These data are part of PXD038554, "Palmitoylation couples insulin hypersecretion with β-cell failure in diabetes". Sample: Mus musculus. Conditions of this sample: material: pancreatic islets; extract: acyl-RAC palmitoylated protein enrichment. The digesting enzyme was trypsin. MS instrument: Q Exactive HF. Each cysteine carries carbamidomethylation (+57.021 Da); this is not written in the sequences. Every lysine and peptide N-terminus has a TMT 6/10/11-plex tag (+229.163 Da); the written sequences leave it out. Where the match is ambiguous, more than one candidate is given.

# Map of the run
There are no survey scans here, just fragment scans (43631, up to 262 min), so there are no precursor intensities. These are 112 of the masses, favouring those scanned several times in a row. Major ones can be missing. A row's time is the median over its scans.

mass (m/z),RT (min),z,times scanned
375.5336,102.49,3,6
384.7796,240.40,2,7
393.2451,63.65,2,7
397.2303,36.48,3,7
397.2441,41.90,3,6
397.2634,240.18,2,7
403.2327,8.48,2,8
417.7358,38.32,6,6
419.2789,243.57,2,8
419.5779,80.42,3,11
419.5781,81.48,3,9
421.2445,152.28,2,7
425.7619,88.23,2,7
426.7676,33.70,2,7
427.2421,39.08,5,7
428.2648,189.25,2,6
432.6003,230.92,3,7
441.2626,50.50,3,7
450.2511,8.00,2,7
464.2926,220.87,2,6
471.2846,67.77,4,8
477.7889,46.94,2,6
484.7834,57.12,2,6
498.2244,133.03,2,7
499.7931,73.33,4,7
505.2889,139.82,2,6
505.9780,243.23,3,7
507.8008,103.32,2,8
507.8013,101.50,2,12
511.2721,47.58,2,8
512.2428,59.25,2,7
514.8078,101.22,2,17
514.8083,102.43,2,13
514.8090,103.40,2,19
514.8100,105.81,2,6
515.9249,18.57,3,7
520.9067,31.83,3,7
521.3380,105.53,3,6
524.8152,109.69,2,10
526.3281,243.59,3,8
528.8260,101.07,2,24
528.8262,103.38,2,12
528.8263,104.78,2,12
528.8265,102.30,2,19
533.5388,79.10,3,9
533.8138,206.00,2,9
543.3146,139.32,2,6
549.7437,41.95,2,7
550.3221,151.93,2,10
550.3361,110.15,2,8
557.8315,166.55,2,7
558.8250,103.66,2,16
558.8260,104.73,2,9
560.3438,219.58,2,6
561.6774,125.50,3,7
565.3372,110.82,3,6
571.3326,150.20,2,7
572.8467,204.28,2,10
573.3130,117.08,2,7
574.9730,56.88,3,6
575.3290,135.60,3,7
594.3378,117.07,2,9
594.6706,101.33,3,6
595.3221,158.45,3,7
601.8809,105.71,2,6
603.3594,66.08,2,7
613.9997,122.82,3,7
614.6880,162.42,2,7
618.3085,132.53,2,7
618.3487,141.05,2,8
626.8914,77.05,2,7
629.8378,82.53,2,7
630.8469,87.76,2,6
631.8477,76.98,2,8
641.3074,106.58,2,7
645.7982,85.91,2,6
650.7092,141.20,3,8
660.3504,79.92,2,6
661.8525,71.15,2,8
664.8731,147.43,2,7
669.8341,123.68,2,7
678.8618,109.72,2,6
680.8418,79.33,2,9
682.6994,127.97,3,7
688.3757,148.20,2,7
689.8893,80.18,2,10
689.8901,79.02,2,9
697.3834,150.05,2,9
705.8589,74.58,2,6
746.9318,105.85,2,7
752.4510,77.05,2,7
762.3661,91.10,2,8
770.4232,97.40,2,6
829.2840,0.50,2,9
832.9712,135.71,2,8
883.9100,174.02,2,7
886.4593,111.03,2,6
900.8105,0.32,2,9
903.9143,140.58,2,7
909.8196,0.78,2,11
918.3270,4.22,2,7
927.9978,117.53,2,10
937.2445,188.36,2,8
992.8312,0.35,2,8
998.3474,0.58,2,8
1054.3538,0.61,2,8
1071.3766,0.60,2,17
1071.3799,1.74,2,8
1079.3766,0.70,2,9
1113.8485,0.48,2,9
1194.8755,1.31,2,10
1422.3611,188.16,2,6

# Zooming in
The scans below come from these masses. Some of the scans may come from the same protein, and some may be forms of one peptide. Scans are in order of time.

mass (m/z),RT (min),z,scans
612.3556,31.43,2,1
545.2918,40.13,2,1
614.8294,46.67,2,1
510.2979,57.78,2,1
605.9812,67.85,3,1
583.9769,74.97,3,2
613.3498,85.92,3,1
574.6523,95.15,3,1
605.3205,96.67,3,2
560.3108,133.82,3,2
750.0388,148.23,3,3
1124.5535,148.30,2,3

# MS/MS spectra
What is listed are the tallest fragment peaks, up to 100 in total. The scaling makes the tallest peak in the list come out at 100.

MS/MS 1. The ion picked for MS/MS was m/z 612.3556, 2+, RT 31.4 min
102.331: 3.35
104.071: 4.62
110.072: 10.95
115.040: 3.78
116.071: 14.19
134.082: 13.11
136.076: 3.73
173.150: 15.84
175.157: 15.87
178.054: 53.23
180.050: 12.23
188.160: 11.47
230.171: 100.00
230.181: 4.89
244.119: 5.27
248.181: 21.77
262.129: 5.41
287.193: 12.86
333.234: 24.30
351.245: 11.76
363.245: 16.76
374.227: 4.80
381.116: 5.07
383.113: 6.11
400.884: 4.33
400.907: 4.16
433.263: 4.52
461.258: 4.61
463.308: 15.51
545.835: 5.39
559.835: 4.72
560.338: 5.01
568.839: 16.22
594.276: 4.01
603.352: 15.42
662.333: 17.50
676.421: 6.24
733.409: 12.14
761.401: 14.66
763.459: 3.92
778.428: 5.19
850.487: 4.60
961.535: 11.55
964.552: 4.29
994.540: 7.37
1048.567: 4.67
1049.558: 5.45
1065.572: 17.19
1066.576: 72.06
Assigned peaks: intact tag = 230.171, b1 = 287.193, b2 = 374.227, a3 = 433.263, b3 = 461.258, y2 = 463.308, b8^2 = 559.835, b8^2+i = 560.338, parent-H2O^2 = 603.352, b6 = 662.333, y5 = 676.421, a7 = 733.409, b7 = 761.401, y6 = 763.459, y7 = 850.487
Top candidate: GSSSGGVKS - 0.99

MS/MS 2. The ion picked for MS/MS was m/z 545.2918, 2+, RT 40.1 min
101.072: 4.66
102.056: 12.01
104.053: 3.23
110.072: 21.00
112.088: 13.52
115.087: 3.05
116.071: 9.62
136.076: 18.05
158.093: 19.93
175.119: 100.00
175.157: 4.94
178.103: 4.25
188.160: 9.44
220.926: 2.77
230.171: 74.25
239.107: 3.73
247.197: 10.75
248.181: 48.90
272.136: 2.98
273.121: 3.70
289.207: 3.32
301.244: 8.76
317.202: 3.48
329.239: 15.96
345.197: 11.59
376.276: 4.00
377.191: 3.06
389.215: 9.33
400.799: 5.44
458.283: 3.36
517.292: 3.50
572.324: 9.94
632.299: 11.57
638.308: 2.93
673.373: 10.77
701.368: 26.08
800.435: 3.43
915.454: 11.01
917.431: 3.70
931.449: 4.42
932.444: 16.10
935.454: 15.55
Assigned peaks: immonium E = 102.056, immonium R-NH3 = 112.088, y1-NH3 = 158.093, y1 = 175.119, intact tag = 230.171, y2-H2O = 272.136, y2-NH3 = 273.121, a1 = 301.244, b1 = 329.239, y3 = 389.215, b2 = 458.283, b3 = 572.324, y5 = 632.299, a4 = 673.373, b4 = 701.368, b5 = 800.435, b6 = 915.454
Top candidate: VENEVDR - 0.95
Source protein: Tetraspanin-3 (Tspan3, Q9QY33)

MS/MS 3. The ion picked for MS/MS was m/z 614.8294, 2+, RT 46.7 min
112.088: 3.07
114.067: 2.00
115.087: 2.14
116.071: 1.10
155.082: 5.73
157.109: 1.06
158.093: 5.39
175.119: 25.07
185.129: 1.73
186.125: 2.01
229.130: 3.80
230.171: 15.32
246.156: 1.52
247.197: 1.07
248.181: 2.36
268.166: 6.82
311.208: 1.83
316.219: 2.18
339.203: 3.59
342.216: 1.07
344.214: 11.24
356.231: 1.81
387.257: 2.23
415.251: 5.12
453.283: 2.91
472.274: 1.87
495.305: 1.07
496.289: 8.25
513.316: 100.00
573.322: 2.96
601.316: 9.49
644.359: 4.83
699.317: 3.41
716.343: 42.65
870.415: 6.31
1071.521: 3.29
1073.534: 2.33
Assigned peaks: immonium R-NH3 = 112.088, int. PG = 155.082, y1-H2O = 157.109, y1-NH3 = 158.093, y1 = 175.119, int. LA = 185.129, y2-NH3 = 229.130, intact tag = 230.171, y2 = 246.156, int. PGL = 268.166, a1 = 316.219, int. PGLA = 339.203, y3-NH3 = 342.216, b1 = 344.214, a2 = 387.257, b2 = 415.251, b3 = 472.274, y5-NH3 = 496.289, y5 = 513.316, a4 = 573.322, b4 = 601.316, b5-NH3 = 699.317, b5 = 716.343, b7 = 870.415
Top candidate: NAGEDPGLAR - 0.99

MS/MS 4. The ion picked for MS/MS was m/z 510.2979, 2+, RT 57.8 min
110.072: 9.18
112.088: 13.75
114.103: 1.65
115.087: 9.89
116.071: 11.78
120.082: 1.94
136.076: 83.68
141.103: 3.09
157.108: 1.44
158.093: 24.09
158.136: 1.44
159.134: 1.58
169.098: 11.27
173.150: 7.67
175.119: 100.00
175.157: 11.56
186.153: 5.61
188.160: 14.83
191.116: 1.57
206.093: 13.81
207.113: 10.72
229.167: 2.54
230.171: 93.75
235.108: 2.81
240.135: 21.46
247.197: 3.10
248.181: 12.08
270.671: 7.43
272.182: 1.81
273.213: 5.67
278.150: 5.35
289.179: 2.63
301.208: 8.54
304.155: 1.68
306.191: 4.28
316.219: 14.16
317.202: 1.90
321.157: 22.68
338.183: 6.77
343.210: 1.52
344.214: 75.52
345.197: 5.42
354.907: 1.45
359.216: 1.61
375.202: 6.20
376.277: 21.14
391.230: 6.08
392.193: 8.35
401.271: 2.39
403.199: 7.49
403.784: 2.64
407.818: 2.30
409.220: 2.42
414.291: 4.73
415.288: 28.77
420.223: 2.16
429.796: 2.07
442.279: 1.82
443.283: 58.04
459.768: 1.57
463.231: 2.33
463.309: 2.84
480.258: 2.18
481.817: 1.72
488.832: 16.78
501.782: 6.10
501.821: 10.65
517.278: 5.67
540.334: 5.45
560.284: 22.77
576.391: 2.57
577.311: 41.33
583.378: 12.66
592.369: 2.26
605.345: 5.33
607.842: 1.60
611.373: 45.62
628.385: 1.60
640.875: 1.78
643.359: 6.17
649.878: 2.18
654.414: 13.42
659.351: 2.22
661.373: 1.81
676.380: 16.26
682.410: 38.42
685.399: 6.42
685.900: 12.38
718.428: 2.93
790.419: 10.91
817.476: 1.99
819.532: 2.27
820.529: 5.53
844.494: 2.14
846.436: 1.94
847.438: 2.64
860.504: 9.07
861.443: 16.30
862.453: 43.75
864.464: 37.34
Assigned peaks: immonium R-NH3 = 112.088, immonium Y = 136.076, int. PA-CO = 141.103, y1-H2O = 157.108, y1-NH3 = 158.093, int. PA = 169.098, y1 = 175.119, int. AY-CO = 207.113, intact tag = 230.171, int. AY = 235.108, int. PAA = 240.135, a1 = 316.219, y2-NH3 = 321.157, y2 = 338.183, b1 = 344.214, y3-NH3 = 392.193, int. PAAY = 403.199, y3 = 409.220, a2 = 415.288, b2 = 443.283, y4-NH3 = 463.231, y4 = 480.258, parent-NH3^2 = 501.782, b3 = 540.334, y5-NH3 = 560.284, y5 = 577.311, a4 = 583.378, b4 = 611.373, a5 = 654.414, y6-NH3 = 659.351, y6 = 676.380, b5 = 682.410
Top candidate: NVPAAYR - 0.99
Source protein: Cation-dependent mannose-6-phosphate receptor (M6pr, P24668)

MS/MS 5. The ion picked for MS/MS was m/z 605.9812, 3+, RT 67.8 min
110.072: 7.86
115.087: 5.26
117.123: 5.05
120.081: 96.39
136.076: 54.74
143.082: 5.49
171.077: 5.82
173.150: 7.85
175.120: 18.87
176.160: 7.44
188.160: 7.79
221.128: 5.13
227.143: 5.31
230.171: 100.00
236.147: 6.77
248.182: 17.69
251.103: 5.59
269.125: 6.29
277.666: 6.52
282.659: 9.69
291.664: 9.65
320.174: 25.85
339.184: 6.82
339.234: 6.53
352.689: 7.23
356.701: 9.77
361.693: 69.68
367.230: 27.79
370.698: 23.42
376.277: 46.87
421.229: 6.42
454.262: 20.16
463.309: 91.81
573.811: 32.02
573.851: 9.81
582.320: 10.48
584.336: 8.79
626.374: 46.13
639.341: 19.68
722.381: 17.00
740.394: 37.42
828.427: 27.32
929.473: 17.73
Assigned peaks: immonium H = 110.072, immonium F = 120.081, immonium Y = 136.076, intact tag = 230.171, int. YS = 251.103, b3-H2O^2 = 282.659, b3^2 = 291.664, b4^2 = 320.174, a1 = 339.234, b5-H2O^2 = 361.693, b1 = 367.230, b5^2 = 370.698, y1 = 376.277, b2 = 454.262, y2 = 463.309, b3 = 582.320, y3 = 626.374, b4 = 639.341, b5-H2O = 722.381, b5 = 740.394, y5 = 828.427, y6 = 929.473
Top candidate: HSQGTFTSDYSK - 0.99
Source protein: Pro-glucagon (Gcg, P55095)

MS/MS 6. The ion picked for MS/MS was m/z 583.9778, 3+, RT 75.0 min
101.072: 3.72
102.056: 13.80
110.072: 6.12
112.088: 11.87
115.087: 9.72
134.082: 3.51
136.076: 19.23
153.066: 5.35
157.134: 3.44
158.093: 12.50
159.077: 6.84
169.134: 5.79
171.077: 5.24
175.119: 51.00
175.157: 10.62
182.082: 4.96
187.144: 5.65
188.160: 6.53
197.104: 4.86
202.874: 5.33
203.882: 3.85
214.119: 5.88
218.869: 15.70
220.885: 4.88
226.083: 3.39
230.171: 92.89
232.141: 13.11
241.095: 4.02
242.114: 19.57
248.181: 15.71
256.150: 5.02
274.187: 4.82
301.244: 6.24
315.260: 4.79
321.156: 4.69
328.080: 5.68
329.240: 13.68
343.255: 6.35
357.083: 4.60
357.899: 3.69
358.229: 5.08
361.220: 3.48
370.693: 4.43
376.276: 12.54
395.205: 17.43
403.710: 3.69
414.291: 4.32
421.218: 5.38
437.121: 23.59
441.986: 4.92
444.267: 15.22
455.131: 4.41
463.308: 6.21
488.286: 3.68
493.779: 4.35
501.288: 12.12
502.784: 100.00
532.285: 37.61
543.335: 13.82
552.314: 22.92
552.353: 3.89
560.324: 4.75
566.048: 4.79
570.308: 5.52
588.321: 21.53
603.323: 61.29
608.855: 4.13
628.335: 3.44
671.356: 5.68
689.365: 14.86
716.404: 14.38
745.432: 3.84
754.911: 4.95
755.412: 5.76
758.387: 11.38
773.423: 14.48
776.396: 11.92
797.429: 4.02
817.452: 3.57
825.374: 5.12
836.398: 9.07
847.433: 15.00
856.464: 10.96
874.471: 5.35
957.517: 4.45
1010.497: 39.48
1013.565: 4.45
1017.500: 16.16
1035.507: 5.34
Assigned peaks: no assignments
Top candidate: unassigned

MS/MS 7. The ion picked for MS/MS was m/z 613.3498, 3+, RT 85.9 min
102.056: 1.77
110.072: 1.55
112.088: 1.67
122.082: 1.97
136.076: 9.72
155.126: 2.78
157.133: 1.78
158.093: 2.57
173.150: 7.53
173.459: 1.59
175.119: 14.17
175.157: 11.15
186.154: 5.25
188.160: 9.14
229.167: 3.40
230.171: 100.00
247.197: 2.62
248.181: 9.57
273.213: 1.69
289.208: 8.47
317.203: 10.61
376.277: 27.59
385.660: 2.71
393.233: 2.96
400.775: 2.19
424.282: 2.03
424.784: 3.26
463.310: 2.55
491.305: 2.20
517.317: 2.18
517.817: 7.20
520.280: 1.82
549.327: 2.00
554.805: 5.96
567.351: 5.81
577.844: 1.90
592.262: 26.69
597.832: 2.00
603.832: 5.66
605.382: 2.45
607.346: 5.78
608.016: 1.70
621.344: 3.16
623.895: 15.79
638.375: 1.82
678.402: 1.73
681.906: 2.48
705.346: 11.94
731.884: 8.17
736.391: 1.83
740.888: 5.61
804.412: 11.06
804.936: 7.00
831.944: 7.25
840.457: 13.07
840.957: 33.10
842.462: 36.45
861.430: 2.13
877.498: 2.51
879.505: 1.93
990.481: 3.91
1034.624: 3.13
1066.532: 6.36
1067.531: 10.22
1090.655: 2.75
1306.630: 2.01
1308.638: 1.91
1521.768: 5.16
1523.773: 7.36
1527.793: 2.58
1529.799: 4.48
Assigned peaks: immonium E = 102.056, intact tag = 230.171, a1 = 289.208, b1 = 317.203, y1 = 376.277, y3^2 = 424.784, y2 = 491.305, y5^2 = 517.817, y6^2 = 567.351, b3 = 592.262, parent-H2O^3 = 607.346, y7^2 = 623.895, b4 = 705.346, b9^2 = 731.884, b5 = 804.412, b6 = 861.430, b7 = 990.481, y5 = 1034.624
Top candidate: SCDLVGEKDK - 0.99
Source protein: Cation-dependent mannose-6-phosphate receptor (M6pr, P24668)

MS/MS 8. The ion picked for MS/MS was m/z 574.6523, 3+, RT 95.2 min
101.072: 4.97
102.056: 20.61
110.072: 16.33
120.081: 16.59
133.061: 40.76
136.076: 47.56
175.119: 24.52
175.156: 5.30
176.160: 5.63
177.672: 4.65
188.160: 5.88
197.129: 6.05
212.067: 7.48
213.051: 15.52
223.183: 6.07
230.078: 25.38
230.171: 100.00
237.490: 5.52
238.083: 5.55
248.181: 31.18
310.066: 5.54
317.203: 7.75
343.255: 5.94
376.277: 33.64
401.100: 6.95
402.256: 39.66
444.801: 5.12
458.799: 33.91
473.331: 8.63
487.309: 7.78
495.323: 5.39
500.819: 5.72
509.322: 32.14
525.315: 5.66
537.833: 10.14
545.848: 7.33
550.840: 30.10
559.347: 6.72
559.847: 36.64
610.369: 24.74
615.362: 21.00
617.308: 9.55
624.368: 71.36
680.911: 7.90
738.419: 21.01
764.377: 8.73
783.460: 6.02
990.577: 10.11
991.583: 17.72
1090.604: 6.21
Assigned peaks: immonium E = 102.056, y1 = 133.061, y2-NH3 = 230.078, intact tag = 230.171, b1 = 317.203, b3^2 = 402.256, b4^2 = 458.799, int. KE = 487.309, b5^2 = 509.322, b6-H2O^2 = 550.840, b6^2 = 559.847, b7-H2O^2 = 615.362, b7^2 = 624.368, b8^2 = 680.911, b9^2 = 738.419
Top candidate: SKELTTEIDNN - 0.99

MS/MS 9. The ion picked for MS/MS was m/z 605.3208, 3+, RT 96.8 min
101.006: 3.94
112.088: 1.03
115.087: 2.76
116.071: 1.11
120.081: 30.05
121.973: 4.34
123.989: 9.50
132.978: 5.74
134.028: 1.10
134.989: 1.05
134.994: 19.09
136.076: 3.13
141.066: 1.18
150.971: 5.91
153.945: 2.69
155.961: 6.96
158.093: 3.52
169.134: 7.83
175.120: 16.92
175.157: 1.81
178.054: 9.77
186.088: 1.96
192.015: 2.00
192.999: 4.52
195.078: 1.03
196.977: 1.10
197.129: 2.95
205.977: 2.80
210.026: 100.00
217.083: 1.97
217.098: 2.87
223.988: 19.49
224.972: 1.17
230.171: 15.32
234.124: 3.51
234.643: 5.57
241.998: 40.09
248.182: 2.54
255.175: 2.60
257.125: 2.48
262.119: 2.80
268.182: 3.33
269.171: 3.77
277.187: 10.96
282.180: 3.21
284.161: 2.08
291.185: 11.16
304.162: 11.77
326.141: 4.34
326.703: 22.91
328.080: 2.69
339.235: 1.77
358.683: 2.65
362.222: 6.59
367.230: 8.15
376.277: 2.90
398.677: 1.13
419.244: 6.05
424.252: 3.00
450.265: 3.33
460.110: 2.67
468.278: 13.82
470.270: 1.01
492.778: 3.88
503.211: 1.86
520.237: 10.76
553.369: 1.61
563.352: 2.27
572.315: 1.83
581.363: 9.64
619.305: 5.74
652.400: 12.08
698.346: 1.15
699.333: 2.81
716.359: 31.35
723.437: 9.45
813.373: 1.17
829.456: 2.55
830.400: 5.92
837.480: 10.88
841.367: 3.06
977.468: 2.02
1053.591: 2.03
Assigned peaks: immonium R-NH3 = 112.088, immonium F = 120.081, y1-NH3 = 158.093, int. PV-CO = 169.134, y1 = 175.120, int. AN = 186.088, int. PV = 197.129, int. SE = 217.083, intact tag = 230.171, int. NF-CO = 234.124, b2^2 = 234.643, int. AAN = 257.125, int. NF = 262.119, b3-H2O^2 = 282.180, int. PVS = 284.161, b3^2 = 291.185, y2 = 304.162, b4^2 = 326.703, a1 = 339.235, y6^2 = 358.683, b5^2 = 362.222, b1 = 367.230, b6^2 = 419.244, b2-H2O = 450.265, b2 = 468.278, b7^2 = 492.778, y4-NH3 = 503.211, y4 = 520.237, a3 = 553.369, b3-H2O = 563.352, b3 = 581.363, y5 = 619.305, b4 = 652.400, y6-H2O = 698.346, y6-NH3 = 699.333, y6 = 716.359, b5 = 723.437, y7-NH3 = 813.373, y7 = 830.400, b6 = 837.480, y8 = 977.468
Top candidate: HTLAANFNPVSEER - 0.99
Source protein: Cation-dependent mannose-6-phosphate receptor (M6pr, P24668)

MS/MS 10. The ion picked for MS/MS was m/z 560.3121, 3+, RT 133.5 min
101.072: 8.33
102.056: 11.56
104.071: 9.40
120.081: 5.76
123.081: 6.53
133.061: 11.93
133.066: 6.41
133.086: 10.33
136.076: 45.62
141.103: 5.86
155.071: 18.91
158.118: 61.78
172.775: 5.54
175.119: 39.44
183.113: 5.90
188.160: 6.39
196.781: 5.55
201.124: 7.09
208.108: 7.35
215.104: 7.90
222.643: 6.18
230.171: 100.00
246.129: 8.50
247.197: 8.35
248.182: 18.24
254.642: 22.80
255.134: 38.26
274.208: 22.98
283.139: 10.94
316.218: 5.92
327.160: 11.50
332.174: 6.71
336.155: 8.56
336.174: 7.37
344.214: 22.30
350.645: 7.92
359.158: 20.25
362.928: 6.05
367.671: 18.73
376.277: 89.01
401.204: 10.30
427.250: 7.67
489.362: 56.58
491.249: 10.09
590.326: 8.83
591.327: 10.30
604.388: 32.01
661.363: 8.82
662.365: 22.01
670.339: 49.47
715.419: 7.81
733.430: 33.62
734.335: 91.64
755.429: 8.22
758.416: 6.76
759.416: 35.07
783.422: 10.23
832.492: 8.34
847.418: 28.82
Assigned peaks: immonium Q = 101.072, immonium E = 102.056, intact tag = 230.171, a1 = 316.218, b1 = 344.214, y1 = 376.277, b2-CH4SO = 427.250, y2 = 489.362, b2 = 491.249, y3 = 604.388, b4-CH4SO = 670.339, y4-H2O = 715.419, y4 = 733.430, b4 = 734.335, b5-CH4SO = 783.422, y5 = 832.492, b5 = 847.418
Top candidate: NM[+15.9949]QDLVEDLK - 0.99

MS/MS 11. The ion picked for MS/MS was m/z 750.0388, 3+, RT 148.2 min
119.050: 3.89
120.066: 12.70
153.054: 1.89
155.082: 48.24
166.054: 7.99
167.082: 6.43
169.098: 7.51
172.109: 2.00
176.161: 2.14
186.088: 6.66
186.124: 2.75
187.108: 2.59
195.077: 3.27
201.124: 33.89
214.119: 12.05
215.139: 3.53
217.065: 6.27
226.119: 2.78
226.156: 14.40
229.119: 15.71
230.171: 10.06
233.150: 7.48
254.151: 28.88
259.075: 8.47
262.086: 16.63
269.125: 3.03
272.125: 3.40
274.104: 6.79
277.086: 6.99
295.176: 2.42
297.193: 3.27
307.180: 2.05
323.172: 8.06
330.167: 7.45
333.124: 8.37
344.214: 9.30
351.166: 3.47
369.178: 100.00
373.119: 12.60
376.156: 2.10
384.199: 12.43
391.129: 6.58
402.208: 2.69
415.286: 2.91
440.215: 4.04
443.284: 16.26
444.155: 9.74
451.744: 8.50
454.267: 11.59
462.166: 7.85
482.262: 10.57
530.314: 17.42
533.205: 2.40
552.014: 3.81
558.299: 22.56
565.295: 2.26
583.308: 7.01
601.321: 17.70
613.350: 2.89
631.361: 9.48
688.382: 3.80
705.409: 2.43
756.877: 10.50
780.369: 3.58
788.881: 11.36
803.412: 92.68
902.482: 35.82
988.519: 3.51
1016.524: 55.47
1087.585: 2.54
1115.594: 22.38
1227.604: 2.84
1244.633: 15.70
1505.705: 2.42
Assigned peaks: y1 = 120.066, y2-H2O = 215.139, int. APG = 226.119, intact tag = 230.171, y2 = 233.150, int. PGV = 254.151, int. GDV = 272.125, int. TGD = 274.104, y3-H2O = 330.167, int. M[+15.9949]NA = 333.124, b1 = 344.214, int. PGVD = 369.178, int. EM[+15.9949]N-H2O = 373.119, int. VEM[+15.9949] = 376.156, int. EM[+15.9949]N = 391.129, a2 = 415.286, b2 = 443.284, int. EM[+15.9949]NA = 462.166, int. PGVDL = 482.262, b3 = 530.314, y6-H2O = 583.308, y6 = 601.321, b4-H2O = 613.350, b4 = 631.361, b5 = 688.382, b6 = 803.412, b7 = 902.482, b8 = 1016.524, b9 = 1115.594, b10-NH3 = 1227.604, b10 = 1244.633, b12 = 1505.705
Top candidate: NVSTGDVNVEM[+15.9949]NAAPGVDLT - 0.99

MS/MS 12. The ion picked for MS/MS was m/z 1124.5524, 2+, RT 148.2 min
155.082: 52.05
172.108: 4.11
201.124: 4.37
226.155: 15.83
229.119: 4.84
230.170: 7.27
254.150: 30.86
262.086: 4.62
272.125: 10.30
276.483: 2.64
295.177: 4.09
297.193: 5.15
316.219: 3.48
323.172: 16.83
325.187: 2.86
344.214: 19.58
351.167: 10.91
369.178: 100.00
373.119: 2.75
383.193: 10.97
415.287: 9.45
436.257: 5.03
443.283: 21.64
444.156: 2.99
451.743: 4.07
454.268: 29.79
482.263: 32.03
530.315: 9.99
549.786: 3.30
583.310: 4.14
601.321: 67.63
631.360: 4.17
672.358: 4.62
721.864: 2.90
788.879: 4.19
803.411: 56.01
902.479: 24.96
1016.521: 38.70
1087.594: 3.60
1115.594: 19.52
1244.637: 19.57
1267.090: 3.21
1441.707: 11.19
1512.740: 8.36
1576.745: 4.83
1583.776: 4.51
The same neutral mass as scan 11, in a different charge state and at about the same time. The peaks in common include scan 11's b3, b4, b6, b7, b8, b9, b10 and y6.
Assigned peaks: int. PG = 155.082, int. VE-CO = 201.124, int. VE = 229.119, intact tag = 230.170, int. PGV = 254.150, int. M[+15.9949]N = 262.086, int. GDV = 272.125, a1 = 316.219, int. APGV = 325.187, b1 = 344.214, int. PGVD = 369.178, a2 = 415.287, b2 = 443.283, int. PGVDL = 482.263, b3 = 530.315, y6-H2O = 583.310, y6 = 601.321, b4 = 631.360, y7 = 672.358, b6 = 803.411, b7 = 902.479, b8 = 1016.521, a9 = 1087.594, b9 = 1115.594, b10 = 1244.637, b12-CH4SO = 1441.707, b13 = 1576.745
Top candidate: NVSTGDVNVEM[+15.9949]NAAPGVDLT - 0.99

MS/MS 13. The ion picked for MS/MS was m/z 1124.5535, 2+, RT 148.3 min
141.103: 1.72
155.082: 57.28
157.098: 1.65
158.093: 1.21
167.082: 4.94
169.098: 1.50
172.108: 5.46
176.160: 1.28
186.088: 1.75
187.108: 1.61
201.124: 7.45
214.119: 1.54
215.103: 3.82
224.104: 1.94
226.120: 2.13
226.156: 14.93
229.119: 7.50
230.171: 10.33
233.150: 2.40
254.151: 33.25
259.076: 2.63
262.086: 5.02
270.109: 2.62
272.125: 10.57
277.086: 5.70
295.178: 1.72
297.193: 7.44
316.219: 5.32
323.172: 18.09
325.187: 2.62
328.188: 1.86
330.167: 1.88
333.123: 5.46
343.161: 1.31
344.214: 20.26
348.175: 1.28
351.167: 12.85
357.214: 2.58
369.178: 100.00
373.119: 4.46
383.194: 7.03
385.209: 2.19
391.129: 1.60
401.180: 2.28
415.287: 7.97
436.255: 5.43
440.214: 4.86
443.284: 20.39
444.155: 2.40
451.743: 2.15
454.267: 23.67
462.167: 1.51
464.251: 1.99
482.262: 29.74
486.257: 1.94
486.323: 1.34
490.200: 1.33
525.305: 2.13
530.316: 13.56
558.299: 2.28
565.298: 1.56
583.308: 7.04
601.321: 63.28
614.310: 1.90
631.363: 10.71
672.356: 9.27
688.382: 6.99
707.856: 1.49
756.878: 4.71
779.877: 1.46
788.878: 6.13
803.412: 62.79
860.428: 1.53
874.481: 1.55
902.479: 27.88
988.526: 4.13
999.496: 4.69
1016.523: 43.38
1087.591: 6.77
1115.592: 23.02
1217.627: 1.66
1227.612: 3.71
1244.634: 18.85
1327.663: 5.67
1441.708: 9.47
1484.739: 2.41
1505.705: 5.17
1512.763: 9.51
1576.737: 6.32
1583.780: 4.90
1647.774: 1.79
Same neutral mass as scan 11, in a different charge state and at about the same time. Shared peaks include that scan's b6, b7, b8, b9, b10, b12, y2 and y6.
Assigned peaks: int. AP-CO = 141.103, int. PG = 155.082, int. GV = 157.098, int. NA-CO = 158.093, int. AP = 169.098, int. NA = 186.088, int. VS = 187.108, int. VE-CO = 201.124, int. VN = 214.119, int. DV = 215.103, int. APG = 226.120, int. VE = 229.119, intact tag = 230.171, y2 = 233.150, int. PGV = 254.151, int. EM[+15.9949]-H2O = 259.076, int. M[+15.9949]N = 262.086, int. GDV = 272.125, int. EM[+15.9949] = 277.086, a1 = 316.219, int. APGV = 325.187, int. VDL = 328.188, y3-H2O = 330.167, int. M[+15.9949]NA = 333.123, int. NVE = 343.161, b1 = 344.214, y3 = 348.175, int. PGVD = 369.178, int. EM[+15.9949]N-H2O = 373.119, int. GVDL = 385.209, int. EM[+15.9949]N = 391.129, a2 = 415.287, b2 = 443.284, int. EM[+15.9949]NA = 462.167, int. PGVDL = 482.262, y5-H2O = 486.257, int. NVEM[+15.9949] = 490.200, b3 = 530.316, y6-H2O = 583.308, y6 = 601.321, b4 = 631.363, y7 = 672.356, b5 = 688.382, b6 = 803.412, a7 = 874.481, b7 = 902.479, a8 = 988.526, b8-NH3 = 999.496, b8 = 1016.523, a9 = 1087.591, b9 = 1115.592, b10-NH3 = 1227.612, b10 = 1244.634, b12-CH4SO = 1441.708, b12 = 1505.705, b13 = 1576.737, b14-CH4SO = 1583.780, b14 = 1647.774
Top candidate: NVSTGDVNVEM[+15.9949]NAAPGVDLT - 0.99

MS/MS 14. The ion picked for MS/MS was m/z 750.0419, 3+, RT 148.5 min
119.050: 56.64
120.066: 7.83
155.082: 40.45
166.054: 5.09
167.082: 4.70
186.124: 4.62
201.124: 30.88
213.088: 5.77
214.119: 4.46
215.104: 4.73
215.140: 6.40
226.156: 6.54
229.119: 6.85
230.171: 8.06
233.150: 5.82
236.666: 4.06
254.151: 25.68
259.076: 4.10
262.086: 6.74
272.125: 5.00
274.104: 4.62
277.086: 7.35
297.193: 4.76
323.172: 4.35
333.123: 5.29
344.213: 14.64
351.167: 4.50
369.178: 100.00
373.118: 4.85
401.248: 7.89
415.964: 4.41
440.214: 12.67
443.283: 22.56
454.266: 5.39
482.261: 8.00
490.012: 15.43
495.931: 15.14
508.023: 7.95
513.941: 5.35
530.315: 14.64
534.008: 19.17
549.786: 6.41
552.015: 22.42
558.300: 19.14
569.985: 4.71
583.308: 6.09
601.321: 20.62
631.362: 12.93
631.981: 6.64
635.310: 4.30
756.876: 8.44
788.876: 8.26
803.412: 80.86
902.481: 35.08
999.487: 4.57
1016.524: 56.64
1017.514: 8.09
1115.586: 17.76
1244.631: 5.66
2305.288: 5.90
The same precursor as scan 11 and at about the same time. Shared peaks include scan 11's b6, b7, b8, b9, b10, y1, y2 and y6.
Assigned peaks: y1 = 120.066, y2-H2O = 215.140, intact tag = 230.171, y2 = 233.150, int. PGV = 254.151, int. GDV = 272.125, int. TGD = 274.104, int. M[+15.9949]NA = 333.123, b1 = 344.213, int. PGVD = 369.178, b2 = 443.283, int. PGVDL = 482.261, b3 = 530.315, y6-H2O = 583.308, y6 = 601.321, b4 = 631.362, b6 = 803.412, b7 = 902.481, b8 = 1016.524, b9 = 1115.586, b10 = 1244.631
Top candidate: NVSTGDVNVEM[+15.9949]NAAPGVDLT - 0.99

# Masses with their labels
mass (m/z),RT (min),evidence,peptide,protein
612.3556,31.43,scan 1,GSSSGGVKS,-
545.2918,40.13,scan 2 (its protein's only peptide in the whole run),VENEVDR,Tspan3 (rests on one peptide)
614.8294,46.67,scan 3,NAGEDPGLAR,-
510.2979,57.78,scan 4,NVPAAYR,M6pr
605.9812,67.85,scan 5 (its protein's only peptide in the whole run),HSQGTFTSDYSK,Gcg (rests on one peptide)
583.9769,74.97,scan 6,unassigned,-
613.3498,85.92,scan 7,SCDLVGEKDK,M6pr
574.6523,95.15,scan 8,SKELTTEIDNN,-
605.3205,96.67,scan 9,HTLAANFNPVSEER,M6pr
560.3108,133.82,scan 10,NM[+15.9949]QDLVEDLK,-
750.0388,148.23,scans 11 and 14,NVSTGDVNVEM[+15.9949]NAAPGVDLT,-
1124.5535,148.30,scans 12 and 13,NVSTGDVNVEM[+15.9949]NAAPGVDLT,-

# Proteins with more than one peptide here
- Scans 4, 7 and 9: 3 peptides of Cation-dependent mannose-6-phosphate receptor (M6pr, P24668). These scans cover residues 32-41, 149-162 and 251-257 of its 278 residues.